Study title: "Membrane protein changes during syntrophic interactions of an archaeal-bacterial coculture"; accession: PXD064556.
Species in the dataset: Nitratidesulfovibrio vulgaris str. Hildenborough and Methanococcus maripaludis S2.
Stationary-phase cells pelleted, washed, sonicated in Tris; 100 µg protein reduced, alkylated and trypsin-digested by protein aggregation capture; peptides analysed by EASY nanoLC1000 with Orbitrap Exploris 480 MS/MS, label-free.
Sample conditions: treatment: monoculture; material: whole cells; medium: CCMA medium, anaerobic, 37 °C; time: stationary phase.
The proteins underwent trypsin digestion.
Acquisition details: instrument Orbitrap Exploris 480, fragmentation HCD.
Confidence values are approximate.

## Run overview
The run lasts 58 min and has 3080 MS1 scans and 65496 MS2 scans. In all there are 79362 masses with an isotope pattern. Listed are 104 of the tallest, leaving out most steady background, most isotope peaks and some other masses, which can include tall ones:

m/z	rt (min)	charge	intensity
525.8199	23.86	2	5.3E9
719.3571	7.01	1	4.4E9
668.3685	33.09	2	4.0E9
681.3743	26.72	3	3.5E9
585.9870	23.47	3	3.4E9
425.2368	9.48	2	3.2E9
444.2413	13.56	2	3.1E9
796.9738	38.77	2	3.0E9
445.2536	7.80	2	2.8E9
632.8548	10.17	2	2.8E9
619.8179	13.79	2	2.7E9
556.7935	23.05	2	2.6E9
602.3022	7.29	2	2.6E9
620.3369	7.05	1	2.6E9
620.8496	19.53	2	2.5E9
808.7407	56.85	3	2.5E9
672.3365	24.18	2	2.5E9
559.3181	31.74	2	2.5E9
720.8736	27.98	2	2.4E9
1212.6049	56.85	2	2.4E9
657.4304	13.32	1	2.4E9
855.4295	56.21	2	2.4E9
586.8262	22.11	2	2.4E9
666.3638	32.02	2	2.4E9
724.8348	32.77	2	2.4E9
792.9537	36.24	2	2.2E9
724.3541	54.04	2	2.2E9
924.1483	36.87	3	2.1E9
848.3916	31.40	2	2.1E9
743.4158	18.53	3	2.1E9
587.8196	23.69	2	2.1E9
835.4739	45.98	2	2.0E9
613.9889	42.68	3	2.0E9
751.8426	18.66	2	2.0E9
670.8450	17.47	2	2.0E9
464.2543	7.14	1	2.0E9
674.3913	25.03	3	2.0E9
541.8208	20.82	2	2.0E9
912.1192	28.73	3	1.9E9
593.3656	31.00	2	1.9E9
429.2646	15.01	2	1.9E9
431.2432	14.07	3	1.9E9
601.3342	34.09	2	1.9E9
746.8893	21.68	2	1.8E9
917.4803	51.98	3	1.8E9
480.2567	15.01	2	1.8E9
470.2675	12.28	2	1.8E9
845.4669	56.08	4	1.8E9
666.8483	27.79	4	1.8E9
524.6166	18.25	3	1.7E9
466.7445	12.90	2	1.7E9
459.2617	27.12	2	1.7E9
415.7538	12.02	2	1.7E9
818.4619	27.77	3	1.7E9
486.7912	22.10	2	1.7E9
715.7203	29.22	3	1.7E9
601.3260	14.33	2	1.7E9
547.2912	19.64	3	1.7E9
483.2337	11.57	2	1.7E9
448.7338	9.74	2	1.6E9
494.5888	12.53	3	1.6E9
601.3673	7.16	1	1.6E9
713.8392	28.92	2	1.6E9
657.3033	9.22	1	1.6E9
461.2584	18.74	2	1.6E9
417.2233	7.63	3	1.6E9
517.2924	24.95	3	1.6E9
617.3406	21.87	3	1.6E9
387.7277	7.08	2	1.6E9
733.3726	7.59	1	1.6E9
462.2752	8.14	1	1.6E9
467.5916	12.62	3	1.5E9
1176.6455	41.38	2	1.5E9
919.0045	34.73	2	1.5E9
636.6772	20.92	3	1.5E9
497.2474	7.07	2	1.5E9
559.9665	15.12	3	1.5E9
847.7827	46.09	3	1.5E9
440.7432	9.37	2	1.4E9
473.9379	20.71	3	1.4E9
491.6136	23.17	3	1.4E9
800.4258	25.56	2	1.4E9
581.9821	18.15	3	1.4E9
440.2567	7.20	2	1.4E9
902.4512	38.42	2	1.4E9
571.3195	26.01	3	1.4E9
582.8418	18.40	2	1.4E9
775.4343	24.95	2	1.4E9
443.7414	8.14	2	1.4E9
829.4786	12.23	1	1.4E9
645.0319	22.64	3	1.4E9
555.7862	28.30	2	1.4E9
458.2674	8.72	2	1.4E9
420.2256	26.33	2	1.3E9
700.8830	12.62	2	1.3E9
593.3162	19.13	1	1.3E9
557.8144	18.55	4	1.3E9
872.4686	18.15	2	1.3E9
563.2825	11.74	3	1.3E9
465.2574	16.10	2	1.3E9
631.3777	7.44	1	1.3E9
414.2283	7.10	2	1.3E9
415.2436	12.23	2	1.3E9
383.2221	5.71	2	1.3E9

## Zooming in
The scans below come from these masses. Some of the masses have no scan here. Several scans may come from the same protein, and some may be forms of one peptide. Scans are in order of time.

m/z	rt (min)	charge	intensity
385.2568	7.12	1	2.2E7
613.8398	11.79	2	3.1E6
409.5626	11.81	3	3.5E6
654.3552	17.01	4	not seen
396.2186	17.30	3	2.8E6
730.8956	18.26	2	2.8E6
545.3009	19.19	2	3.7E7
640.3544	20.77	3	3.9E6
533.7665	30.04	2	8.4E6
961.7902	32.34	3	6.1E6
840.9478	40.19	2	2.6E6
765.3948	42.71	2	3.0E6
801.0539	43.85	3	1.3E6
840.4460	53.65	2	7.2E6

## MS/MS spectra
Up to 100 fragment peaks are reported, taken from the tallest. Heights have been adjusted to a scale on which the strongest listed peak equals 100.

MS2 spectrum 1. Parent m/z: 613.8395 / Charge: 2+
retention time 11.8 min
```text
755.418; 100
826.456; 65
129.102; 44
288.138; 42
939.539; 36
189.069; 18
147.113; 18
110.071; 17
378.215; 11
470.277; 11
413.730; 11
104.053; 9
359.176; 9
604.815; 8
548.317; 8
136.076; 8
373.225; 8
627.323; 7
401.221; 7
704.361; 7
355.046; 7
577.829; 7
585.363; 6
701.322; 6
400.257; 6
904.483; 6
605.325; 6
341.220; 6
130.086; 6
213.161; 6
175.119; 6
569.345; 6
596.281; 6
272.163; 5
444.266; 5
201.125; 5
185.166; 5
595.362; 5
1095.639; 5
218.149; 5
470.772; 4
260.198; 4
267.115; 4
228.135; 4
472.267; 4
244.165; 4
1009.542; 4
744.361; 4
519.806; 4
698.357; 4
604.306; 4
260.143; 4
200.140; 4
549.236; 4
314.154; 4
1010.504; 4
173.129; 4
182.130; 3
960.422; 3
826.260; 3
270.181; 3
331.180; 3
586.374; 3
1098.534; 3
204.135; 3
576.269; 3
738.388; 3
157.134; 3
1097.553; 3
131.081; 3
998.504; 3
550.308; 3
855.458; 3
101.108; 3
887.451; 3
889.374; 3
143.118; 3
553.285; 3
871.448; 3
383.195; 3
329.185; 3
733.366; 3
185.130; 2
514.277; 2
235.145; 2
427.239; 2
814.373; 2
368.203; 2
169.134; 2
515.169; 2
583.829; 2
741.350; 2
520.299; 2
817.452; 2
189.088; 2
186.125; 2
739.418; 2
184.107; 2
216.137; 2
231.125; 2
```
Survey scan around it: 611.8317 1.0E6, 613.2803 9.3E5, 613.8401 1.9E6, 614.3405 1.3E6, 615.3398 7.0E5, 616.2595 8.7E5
Leading candidate: MGVIAPNRPSGK [99%]
Source protein: DNA polymerase (dnaB, Q6M091)
Matched peaks: imm. K (101.108) | imm. M (104.053) | y1-18 (129.102) | y1-17 (130.086) | y1 (147.113) | int. IA-28 (157.134) | int. IA (185.130) | int. VI-28 (185.166) | y2-18 (186.125) | b2 (189.069) | y2 (204.135) | int. VI (213.161) | a3 (260.143) | int. GVI (270.181) | b3 (288.138) | int. GVIA (341.220) | int. PNR (368.203) | a4 (373.225) | y7^2+ (378.215) | b4 (401.221) | y8^2+ (413.730) | a5 (444.266) | y9^2+ (470.277) | b5 (472.267) | y10^2+ (519.806) | y11^2+ (548.317) | parent-17^2+ (605.325) | y7-17 (738.388) | y7 (755.418) | y8 (826.456) | y9 (939.539) | y11 (1095.639)

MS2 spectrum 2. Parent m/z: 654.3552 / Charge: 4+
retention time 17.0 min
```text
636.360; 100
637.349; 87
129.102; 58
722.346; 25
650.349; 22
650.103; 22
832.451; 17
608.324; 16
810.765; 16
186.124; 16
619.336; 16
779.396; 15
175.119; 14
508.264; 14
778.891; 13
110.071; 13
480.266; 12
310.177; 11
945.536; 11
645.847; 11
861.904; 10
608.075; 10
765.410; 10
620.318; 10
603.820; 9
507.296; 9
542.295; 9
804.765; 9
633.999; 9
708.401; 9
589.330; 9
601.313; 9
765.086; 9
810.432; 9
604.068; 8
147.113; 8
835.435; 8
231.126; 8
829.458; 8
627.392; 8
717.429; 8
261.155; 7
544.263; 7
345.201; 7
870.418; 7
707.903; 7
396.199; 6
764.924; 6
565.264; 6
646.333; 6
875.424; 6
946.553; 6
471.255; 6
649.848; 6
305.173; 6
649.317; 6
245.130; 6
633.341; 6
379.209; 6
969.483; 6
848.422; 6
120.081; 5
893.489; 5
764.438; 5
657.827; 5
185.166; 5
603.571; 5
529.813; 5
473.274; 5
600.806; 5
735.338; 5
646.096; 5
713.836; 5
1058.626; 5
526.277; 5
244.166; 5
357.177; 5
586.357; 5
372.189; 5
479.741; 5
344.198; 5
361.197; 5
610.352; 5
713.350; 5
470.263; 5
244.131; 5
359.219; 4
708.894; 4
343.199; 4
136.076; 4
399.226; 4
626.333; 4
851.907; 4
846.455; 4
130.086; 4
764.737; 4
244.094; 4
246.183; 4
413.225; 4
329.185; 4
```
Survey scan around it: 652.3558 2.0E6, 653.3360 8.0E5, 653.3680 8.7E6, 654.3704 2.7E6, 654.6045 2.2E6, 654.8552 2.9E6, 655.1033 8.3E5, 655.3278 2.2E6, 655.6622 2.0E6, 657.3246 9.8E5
Leading candidate: unidentified

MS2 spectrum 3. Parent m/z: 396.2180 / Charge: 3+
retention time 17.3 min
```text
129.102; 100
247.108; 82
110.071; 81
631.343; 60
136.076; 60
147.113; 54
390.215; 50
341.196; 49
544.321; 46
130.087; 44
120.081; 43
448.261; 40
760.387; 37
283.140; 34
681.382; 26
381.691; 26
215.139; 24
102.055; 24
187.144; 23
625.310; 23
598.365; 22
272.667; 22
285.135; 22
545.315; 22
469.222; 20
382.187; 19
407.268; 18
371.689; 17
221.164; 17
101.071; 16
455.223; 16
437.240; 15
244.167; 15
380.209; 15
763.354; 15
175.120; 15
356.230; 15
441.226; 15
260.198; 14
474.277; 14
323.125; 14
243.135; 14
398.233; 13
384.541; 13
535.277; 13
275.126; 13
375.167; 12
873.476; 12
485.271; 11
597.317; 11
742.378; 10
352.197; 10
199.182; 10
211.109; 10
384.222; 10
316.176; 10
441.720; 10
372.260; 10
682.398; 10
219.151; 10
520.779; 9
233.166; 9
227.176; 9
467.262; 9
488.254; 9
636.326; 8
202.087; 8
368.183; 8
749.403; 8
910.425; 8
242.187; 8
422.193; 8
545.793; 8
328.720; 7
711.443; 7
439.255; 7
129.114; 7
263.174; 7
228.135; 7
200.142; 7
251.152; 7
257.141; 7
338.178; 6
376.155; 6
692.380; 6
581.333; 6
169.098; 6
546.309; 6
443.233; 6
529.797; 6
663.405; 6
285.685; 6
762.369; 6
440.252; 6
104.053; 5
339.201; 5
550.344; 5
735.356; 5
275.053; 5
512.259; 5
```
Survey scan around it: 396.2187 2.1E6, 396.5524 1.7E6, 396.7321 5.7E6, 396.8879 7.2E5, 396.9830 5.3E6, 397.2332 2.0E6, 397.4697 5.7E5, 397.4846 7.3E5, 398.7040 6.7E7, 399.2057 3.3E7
Leading candidate: QYTLHHFLK [99%]
Source protein: DNA polymerase (dnaB, Q6M091)
Matched peaks: a1 (101.071) | imm. H (110.071) | imm. F (120.081) | y1-18 (129.102) | y1-17 (130.087) | imm. Y (136.076) | y1 (147.113) | int. TL-28 (187.144) | int. TL (215.139) | int. LH (251.152) | int. HF-28 (257.141) | y2 (260.198) | y4^2+ (272.667) | int. HH (275.126) | int. HF (285.135) | y5^2+ (341.196) | int. TLH (352.197) | b3-18 (375.167) | b3-17 (376.155) | b6-18^2+ (381.691) | parent-18^3+ (390.215) | y3 (407.268) | int. HHF (422.193) | y7-18^2+ (439.255) | y7^2+ (448.261) | b7-18^2+ (455.223) | b4-18 (488.254) | b8-17^2+ (512.259) | b8^2+ (520.779) | y8^2+ (529.797) | int. LHHF (535.277) | y4 (544.321) | b5-18 (625.310) | y5 (681.382) | b6-18 (762.369) | b6-17 (763.354) | b7-17 (910.425)
Looks chimeric with: IKNIEILESGDKPK, 4+, precursor 396.73. Ions: b2 (242.187) | y2 (244.167) | b3 (356.230) | y3 (372.260) | y6 (631.343) | b6 (711.443) | y7 (760.387) | y8 (873.476)

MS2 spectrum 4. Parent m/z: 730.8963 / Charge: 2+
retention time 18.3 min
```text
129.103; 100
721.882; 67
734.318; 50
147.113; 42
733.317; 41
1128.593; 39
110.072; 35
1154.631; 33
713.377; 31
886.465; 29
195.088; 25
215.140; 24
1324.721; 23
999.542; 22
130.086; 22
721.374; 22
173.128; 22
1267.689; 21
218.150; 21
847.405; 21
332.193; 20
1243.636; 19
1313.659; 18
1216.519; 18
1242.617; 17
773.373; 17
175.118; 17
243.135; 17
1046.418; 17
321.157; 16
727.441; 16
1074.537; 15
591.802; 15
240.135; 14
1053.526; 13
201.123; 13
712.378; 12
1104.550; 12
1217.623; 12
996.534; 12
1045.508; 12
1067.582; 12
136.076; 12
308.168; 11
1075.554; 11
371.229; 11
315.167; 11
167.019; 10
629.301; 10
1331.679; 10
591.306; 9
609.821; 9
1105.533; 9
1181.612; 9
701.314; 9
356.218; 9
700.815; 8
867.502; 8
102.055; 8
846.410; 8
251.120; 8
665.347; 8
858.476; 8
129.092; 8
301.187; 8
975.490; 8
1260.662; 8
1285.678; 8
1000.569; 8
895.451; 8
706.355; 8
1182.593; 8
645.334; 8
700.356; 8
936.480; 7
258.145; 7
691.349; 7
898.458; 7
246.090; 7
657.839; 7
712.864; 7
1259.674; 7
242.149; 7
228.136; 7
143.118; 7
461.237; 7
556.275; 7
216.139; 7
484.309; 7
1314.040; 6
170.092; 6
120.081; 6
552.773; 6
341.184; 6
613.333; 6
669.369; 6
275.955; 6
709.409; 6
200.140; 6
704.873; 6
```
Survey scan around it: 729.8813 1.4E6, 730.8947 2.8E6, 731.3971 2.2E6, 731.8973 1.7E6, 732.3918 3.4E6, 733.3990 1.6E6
Leading candidate: SISERAEILENAK as its M+1 isotope [99%]
Source protein: DNA polymerase (dnaB, Q6M091)
Matched peaks: imm. E (102.055) | y1-18 (129.103) | y1-17 (130.086) | y1 (147.113) | a2 (173.128) | y2-18 (200.140) | b2 (201.123) | y2 (218.150) | y3-17 (315.167) | y3 (332.193) | int. EIL (356.218) | y4 (461.237) | b5-17 (556.275) | parent-18^2+ (721.374) | parent-17^2+ (721.882) | b7 (773.373) | b8 (886.465) | b9 (999.542) | b10 (1128.593) | y10-18 (1154.631) | b11 (1242.617) | y11 (1259.674) | a12 (1285.678) | b12 (1313.659)

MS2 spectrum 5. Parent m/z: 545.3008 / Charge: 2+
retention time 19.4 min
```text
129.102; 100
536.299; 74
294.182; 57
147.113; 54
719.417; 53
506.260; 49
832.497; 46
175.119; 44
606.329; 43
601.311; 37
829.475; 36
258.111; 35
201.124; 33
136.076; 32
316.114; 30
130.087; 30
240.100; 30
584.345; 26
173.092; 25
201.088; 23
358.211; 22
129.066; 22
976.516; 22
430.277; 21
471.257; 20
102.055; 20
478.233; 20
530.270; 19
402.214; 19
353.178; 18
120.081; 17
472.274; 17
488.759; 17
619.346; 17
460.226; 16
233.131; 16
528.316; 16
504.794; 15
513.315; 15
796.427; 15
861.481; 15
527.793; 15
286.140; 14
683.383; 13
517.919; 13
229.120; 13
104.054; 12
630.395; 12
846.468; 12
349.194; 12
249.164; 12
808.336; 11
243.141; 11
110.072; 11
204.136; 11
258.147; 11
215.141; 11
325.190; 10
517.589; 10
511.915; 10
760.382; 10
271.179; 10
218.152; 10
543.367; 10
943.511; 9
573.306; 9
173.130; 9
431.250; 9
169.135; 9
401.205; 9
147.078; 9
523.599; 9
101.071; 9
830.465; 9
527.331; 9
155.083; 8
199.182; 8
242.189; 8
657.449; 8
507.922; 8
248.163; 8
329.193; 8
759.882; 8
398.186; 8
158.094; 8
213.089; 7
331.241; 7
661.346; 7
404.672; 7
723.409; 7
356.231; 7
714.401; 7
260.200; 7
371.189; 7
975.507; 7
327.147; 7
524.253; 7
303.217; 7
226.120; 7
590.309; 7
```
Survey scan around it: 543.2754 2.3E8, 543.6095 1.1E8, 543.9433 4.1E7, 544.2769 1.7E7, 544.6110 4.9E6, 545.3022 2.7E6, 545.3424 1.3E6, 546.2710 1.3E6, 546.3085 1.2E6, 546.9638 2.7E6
Leading candidate: IDNKIPDFK [99%]
Source protein: DNA polymerase (dnaB, Q6M091)
Matched peaks: imm. F (120.081) | y1-18 (129.102) | y1-17 (130.087) | y1 (147.113) | a2 (201.124) | b2 (229.120) | y2 (294.182) | int. NKI (356.231) | y7^2+ (431.250) | b4 (471.257) | y8^2+ (488.759) | y4 (506.260) | parent-18^2+ (536.299) | b5 (584.345) | y5 (619.346) | b7 (796.427) | y7 (861.481) | y8 (976.516)

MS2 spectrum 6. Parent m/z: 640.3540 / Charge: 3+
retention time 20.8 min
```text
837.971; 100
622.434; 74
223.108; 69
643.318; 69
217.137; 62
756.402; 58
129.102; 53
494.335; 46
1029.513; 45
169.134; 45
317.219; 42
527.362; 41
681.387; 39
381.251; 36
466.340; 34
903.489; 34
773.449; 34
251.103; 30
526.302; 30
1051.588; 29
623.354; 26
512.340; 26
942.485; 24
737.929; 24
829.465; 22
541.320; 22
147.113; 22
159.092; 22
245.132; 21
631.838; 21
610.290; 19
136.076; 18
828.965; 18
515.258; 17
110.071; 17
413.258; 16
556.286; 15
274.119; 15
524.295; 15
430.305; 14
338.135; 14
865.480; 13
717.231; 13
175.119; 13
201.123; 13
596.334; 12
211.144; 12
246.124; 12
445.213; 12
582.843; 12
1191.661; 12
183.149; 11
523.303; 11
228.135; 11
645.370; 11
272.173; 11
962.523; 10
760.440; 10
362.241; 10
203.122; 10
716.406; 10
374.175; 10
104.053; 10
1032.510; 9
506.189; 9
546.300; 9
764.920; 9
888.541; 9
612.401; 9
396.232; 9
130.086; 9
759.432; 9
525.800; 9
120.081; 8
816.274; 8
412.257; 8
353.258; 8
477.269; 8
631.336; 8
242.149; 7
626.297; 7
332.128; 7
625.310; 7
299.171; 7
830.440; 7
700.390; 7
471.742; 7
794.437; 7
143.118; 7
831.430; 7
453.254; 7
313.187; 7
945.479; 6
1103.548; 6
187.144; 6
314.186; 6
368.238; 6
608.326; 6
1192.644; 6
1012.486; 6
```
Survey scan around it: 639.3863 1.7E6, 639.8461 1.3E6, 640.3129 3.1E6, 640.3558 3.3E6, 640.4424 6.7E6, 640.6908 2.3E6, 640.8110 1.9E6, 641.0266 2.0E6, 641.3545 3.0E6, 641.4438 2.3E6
Leading candidate: LMEALGITKDELKDSKK [90%]
Source protein: DNA polymerase (dnaB, Q6M091)
Matched peaks: imm. M (104.053) | y1-18 (129.102) | y1-17 (130.086) | y1 (147.113) | a2 (217.137) | int. ALG (242.149) | b2 (245.132) | int. MEA (332.128) | y3 (362.241) | b3 (374.175) | b4 (445.213) | y4 (477.269) | y10^2+ (596.334) | y12^2+ (681.387) | y13^2+ (737.929) | y14^2+ (773.449) | y15-18^2+ (828.965) | y15-18^2+ iso1 (829.465) | y15^2+ (837.971) | y16^2+ (903.489) | y8 (962.523) | y10 (1191.661)
Looks chimeric with: SYSWLSTGNHK, 2+, precursor 640.31. Ions: b2 (251.103) | b3 (338.135) | y5 (556.286) | y6 (643.318) | y7 (756.402) | y8 (942.485) | y9 (1029.513)

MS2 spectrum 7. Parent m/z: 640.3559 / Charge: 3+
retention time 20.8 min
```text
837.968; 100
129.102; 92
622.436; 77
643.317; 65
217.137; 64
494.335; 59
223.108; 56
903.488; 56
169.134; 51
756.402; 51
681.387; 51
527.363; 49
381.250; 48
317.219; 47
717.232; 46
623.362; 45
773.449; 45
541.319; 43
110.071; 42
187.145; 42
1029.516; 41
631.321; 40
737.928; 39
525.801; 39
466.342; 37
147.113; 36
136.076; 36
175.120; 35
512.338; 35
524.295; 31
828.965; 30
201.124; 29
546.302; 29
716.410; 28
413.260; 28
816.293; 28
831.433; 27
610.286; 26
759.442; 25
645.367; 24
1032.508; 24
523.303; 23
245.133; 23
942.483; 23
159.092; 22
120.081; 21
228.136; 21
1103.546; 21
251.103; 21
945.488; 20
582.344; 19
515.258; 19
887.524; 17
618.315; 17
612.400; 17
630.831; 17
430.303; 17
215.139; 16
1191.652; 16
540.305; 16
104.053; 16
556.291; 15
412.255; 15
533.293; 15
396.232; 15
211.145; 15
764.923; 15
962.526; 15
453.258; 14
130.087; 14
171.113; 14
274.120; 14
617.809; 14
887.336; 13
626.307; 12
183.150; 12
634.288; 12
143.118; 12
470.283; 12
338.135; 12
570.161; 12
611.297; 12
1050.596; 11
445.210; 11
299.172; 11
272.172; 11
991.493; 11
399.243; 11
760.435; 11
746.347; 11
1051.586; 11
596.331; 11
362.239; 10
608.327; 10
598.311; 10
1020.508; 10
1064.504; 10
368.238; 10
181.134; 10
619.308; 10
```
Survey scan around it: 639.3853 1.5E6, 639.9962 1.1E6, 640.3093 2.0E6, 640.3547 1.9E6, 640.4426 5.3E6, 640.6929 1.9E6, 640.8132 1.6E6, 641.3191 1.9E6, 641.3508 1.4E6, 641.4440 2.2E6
Same precursor as scan 6 and at about the same time. Shared peaks include that scan's y8, y10, y10^2+, y12^2+, y13^2+, y14^2+, y15^2+ and y16^2+.
Leading candidate: LMEALGITKDELKDSKK [99%]
Source protein: DNA polymerase (dnaB, Q6M091)
Matched peaks: imm. M (104.053) | y1-18 (129.102) | y1-17 (130.087) | y1 (147.113) | a2 (217.137) | b2 (245.133) | y3 (362.239) | b4 (445.210) | y10^2+ (596.331) | y12^2+ (681.387) | y13^2+ (737.928) | y14-17^2+ (764.923) | y14^2+ (773.449) | y15-18^2+ (828.965) | y15^2+ (837.968) | y16^2+ (903.488) | y8-17 (945.488) | y8 (962.526) | y10 (1191.652)
Looks chimeric with: SYSWLSTGNHK, 2+, precursor 640.31. Ions: b2 (251.103) | b3 (338.135) | y6 (643.317) | y7 (756.402) | y8 (942.483) | y9 (1029.516)

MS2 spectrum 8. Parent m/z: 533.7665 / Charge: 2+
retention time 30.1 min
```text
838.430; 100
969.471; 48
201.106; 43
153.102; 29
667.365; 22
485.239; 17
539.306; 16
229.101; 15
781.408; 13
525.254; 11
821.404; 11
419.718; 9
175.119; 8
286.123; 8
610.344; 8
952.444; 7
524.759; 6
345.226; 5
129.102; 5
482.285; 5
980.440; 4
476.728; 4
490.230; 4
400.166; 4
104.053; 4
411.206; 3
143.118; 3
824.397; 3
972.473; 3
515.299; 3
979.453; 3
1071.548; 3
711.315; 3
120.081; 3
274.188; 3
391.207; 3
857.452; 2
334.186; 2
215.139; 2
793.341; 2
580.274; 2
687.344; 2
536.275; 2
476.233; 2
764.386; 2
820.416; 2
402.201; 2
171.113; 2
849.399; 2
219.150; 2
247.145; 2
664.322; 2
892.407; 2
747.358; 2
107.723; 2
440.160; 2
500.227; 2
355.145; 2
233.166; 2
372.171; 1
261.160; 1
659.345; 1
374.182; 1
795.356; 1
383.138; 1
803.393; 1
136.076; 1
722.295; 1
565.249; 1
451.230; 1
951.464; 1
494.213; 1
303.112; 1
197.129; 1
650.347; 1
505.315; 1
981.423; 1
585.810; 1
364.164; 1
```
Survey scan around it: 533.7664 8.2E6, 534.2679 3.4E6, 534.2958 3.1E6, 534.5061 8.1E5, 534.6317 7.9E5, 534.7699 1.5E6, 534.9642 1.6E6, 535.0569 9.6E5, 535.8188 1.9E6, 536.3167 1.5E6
Leading candidate: EILMEFER [90%]
Source protein: DNA polymerase (dnaB, Q6M091)
Matched peaks: imm. M (104.053) | imm. F (120.081) | y1 (175.119) | a2 (215.139) | y3 (451.230) | parent-18^2+ (524.759) | parent-17^2+ (525.254) | y4 (580.274) | y5 (711.315) | y6 (824.397) | b7 (892.407)
Looks chimeric with: AVIFVVDGLGDRPDK, 3+, precursor 534.30. Ions: b2 (171.113) | y6 (687.344) | y8 (857.452) | y9 (972.473) | y10 (1071.548)

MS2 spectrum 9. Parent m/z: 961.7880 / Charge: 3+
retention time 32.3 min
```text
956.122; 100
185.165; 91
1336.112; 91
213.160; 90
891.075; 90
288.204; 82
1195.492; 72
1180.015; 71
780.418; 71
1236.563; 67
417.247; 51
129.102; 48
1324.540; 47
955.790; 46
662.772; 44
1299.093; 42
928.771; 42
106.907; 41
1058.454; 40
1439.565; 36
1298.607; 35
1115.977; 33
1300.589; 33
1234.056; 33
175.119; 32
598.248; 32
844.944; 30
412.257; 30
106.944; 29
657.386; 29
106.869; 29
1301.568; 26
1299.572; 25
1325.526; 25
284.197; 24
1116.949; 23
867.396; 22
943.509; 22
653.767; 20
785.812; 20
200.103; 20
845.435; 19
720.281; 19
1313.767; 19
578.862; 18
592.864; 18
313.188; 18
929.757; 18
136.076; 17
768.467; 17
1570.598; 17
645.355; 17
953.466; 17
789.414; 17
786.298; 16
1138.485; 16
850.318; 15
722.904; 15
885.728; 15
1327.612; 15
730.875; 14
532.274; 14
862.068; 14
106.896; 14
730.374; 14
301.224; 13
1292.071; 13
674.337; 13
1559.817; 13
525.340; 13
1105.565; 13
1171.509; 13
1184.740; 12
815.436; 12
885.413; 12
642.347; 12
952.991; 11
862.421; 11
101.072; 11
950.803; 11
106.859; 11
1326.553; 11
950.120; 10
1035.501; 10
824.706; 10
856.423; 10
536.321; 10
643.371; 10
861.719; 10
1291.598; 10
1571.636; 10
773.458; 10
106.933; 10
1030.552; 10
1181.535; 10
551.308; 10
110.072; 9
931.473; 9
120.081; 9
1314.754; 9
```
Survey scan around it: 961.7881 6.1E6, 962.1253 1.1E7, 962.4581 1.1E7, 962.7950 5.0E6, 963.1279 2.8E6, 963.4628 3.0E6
Leading candidate: unidentified

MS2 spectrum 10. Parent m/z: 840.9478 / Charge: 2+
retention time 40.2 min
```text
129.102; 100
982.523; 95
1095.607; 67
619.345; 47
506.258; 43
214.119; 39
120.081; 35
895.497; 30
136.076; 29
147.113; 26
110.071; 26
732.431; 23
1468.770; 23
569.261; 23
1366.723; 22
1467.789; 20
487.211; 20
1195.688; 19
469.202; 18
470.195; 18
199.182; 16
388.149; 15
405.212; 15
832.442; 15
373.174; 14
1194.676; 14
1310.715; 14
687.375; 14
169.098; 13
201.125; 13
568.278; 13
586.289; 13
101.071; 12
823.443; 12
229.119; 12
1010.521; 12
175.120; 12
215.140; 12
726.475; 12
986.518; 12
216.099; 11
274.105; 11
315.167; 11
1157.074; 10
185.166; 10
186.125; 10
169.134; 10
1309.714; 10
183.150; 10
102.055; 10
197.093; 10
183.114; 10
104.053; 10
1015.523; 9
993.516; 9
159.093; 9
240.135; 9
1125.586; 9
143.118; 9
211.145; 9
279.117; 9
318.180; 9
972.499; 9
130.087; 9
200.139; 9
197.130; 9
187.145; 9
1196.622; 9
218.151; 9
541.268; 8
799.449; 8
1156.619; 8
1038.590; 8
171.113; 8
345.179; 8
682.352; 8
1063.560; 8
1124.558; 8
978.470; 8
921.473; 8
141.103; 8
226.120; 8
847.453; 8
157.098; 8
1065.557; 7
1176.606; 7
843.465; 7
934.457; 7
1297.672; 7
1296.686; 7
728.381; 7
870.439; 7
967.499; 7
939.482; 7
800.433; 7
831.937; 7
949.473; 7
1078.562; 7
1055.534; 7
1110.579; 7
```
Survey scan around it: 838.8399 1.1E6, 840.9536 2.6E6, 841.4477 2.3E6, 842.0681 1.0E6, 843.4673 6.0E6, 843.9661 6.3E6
Leading candidate: VNTGDVISYIITSGNK [99%]
Source protein: DNA polymerase (dnaB, Q6M091)
Matched peaks: y1-18 (129.102) | y1-17 (130.087) | imm. Y (136.076) | y1 (147.113) | int. IS-18 (183.114) | a2 (186.125) | int. IT-28 (187.145) | b2-17 (197.093) | int. IT-18 (197.130) | int. IS (201.125) | b2 (214.119) | int. IT (215.140) | int. NT (216.099) | int. TGD (274.105) | b3 (315.167) | y3 (318.180) | int. TGDV (373.174) | int. NTGD (388.149) | y4 (405.212) | b5-18 (469.202) | b5-17 (470.195) | b5 (487.211) | y5 (506.258) | b6-18 (568.278) | b6-17 (569.261) | b6 (586.289) | y6 (619.345) | b7-17 (682.352) | y7 (732.431) | parent-18^2+ (831.937) | parent-17^2+ (832.442) | y8 (895.497) | a9 (921.473) | b9 (949.473) | y9 (982.523) | y10-17 (1078.562) | y10 (1095.607) | y11 (1194.676) | y11 iso1 (1195.688) | y12 (1309.714) | y12 iso1 (1310.715) | y13 (1366.723) | y14 (1467.789)

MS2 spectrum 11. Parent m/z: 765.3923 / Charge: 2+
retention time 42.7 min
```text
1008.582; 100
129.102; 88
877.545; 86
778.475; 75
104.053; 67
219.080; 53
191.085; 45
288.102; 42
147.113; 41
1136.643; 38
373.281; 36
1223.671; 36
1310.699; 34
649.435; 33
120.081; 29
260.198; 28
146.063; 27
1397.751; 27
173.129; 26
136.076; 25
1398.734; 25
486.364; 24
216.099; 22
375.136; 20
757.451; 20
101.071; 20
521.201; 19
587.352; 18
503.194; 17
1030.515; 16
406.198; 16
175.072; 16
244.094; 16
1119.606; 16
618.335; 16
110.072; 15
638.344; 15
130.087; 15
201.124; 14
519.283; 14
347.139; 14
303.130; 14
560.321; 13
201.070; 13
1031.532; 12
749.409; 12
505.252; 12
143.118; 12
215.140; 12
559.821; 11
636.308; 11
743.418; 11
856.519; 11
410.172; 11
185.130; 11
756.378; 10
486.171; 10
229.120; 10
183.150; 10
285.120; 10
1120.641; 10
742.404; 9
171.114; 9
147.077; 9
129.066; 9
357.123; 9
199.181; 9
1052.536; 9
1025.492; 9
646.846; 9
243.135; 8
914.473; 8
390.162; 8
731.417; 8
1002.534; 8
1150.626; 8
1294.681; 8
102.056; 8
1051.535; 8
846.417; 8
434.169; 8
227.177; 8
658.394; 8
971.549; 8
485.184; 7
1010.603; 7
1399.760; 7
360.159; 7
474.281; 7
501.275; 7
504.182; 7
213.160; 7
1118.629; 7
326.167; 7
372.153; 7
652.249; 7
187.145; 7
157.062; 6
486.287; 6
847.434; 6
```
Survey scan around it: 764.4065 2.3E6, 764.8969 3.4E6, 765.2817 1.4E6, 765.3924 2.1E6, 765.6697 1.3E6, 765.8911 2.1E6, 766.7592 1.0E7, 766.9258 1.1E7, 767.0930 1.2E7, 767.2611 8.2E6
Leading candidate: MSSSQMVEYLLLK as its M+1 isotope [99%]
Source protein: DNA polymerase (dnaB, Q6M091)
Matched peaks: imm. Q (101.071) | imm. E (102.056) | imm. M (104.053) | y1-18 (129.102) | y1-17 (130.087) | imm. Y (136.076) | int. SS-28 (147.077) | y1 (147.113) | int. SS-18 (157.062) | int. SS (175.072) | a2 (191.085) | int. LL-28 (199.181) | b2-18 (201.070) | int. VE-28 (201.124) | int. SQ (216.099) | b2 (219.080) | int. LL (227.177) | int. VE (229.120) | y2 (260.198) | int. SSQ-18 (285.120) | b3-18 (288.102) | int. SSQ (303.130) | int. SQM (347.139) | int. MVE (360.159) | y3 (373.281) | b4-18 (375.136) | int. SSSQ (390.162) | int. EYL (406.198) | int. SSQM (434.169) | y4 (486.364) | b5-18 (503.194) | b5-17 (504.182) | int. EYLL (519.283) | b5 (521.201) | y9-18^2+ (559.821) | y9-18^2+ iso1 (560.321) | y11-18^2+ (646.846) | y5 (649.435) | b6 (652.249) | parent-17^2+ (756.378) | y6 (778.475) | y7 (877.545) | y8 (1008.582) | y9-18 (1118.629) | y9-17 (1119.606) | y9 (1136.643) | y10 (1223.671) | y11 (1310.699) | y12 (1397.751)

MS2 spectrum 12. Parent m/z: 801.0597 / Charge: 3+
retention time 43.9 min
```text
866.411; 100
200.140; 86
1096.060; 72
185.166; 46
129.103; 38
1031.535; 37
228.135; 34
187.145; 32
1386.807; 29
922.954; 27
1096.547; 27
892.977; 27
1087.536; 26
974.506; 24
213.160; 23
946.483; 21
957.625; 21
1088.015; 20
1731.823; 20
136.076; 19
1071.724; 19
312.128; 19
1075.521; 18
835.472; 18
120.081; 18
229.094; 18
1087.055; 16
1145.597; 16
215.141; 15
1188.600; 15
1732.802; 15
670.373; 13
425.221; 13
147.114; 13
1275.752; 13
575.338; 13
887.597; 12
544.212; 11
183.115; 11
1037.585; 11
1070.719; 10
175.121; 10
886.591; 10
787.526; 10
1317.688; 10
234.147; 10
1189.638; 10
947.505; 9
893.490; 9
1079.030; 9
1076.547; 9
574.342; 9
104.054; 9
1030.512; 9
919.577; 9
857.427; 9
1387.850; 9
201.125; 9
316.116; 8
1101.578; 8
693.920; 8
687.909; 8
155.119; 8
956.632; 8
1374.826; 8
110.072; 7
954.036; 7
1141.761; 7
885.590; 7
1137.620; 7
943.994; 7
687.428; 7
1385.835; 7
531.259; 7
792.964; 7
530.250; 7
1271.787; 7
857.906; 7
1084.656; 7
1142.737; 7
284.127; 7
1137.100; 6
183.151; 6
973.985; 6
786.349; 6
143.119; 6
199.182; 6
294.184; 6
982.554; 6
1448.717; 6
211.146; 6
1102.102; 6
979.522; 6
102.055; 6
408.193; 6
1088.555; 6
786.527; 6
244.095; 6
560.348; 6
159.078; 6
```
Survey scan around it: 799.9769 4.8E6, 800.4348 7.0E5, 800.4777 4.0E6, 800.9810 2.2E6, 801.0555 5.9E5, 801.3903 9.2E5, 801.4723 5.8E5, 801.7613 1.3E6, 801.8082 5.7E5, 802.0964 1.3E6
Leading candidate: NINNTLPGEMELEFEGYFKR [90%]
Source protein: DNA polymerase (dnaB, Q6M091)
Matched peaks: imm. E (102.055) | imm. M (104.054) | imm. F (120.081) | imm. Y (136.076) | y1 (175.121) | a2 (200.140) | b2 (228.135) | int. PGE (284.127) | int. PGEME (544.212) | y5 (670.373) | y14-17^2+ (857.906) | y14^2+ (866.411) | y15^2+ (922.954) | y7 (946.483) | y17^2+ (1030.512) | y8 (1075.521) | y18-17^2+ (1079.030) | y18^2+ (1087.536) | y9 (1188.600) | y11 (1448.717) | b15 (1731.823)

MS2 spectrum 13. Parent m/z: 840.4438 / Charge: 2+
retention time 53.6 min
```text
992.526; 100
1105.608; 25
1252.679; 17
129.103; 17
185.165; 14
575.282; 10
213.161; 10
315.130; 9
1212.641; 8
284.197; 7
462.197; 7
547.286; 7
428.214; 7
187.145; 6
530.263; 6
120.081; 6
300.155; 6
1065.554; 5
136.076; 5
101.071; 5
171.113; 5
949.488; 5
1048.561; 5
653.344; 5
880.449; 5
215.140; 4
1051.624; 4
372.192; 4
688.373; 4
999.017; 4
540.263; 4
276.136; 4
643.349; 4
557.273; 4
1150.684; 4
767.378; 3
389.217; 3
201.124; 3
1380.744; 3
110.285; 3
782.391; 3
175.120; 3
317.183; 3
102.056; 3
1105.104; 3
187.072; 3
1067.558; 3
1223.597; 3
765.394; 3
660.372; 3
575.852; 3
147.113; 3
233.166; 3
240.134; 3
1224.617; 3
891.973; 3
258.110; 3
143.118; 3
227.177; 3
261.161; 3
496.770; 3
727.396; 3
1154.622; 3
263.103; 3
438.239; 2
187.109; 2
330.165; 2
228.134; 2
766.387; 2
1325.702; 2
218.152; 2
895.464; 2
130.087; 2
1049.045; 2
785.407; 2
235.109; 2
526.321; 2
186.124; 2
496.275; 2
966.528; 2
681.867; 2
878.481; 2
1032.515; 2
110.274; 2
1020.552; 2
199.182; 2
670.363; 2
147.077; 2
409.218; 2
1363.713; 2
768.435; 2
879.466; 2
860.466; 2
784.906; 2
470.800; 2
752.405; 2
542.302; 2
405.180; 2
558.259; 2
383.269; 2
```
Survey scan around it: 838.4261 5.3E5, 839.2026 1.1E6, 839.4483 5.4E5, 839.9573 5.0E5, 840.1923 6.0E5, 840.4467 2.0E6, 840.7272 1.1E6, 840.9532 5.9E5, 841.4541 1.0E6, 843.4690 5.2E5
Leading candidate: IGEQFLPLEIMFSR [99%]
Source protein: DNA polymerase (dnaB, Q6M091)
Matched peaks: imm. Q (101.071) | imm. E (102.056) | imm. F (120.081) | a2 (143.118) | b2 (171.113) | y1 (175.120) | int. GE (187.072) | int. FL-28 (233.166) | int. FS (235.109) | int. EQ (258.110) | int. FL (261.161) | int. QF (276.136) | b3 (300.155) | int. GEQ (315.130) | int. QFL (389.217) | int. EQF (405.180) | y3 (409.218) | b4 (428.214) | int. GEQF (462.197) | y8^2+ (496.770) | y4 (540.263) | a5 (547.286) | b5-18 (557.273) | b5-17 (558.259) | b5 (575.282) | y5 (653.344) | a6 (660.372) | b6-18 (670.363) | y11-18^2+ (681.867) | b6 (688.373) | y6 (782.391) | b7 (785.407) | y7 (895.464) | y8 (992.526) | y9 (1105.608) | y10 (1252.679) | y11-17 (1363.713) | y11 (1380.744)
Looks chimeric with: LVAVLNANKQVLVVDTLDQIFGKLEAEGYAK, 4+, precursor 840.47. Ions: y1 (147.113) | b2 (213.161) | y2 (218.152) | b3 (284.197) | b10 (1051.624) | y10 (1065.554) | y12 (1325.702)

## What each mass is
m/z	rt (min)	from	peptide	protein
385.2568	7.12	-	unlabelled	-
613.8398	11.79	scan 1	MGVIAPNRPSGK	dnaB
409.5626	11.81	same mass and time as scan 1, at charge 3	MGVIAPNRPSGK	dnaB
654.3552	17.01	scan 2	unlabelled	-
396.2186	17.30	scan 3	QYTLHHFLK	dnaB
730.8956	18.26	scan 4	SISERAEILENAK as its M+1 isotope	dnaB
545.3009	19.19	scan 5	IDNKIPDFK	dnaB
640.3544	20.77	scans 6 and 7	LMEALGITKDELKDSKK	dnaB
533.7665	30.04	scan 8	EILMEFER	dnaB
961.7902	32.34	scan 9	unlabelled	-
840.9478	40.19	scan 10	VNTGDVISYIITSGNK	dnaB
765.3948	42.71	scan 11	MSSSQMVEYLLLK as its M+1 isotope	dnaB
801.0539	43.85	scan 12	NINNTLPGEMELEFEGYFKR	dnaB
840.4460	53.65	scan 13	IGEQFLPLEIMFSR	dnaB

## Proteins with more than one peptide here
- Scans 1, 3, 4, 5, 6, 7, 8, 10, 11, 12 and 13: 10 peptides of DNA polymerase (dnaB, Q6M091). These scans cover residues 101-108, 140-148, 330-343, 355-367, 372-383, 585-604, 712-740 and 759-784 of its 784 residues.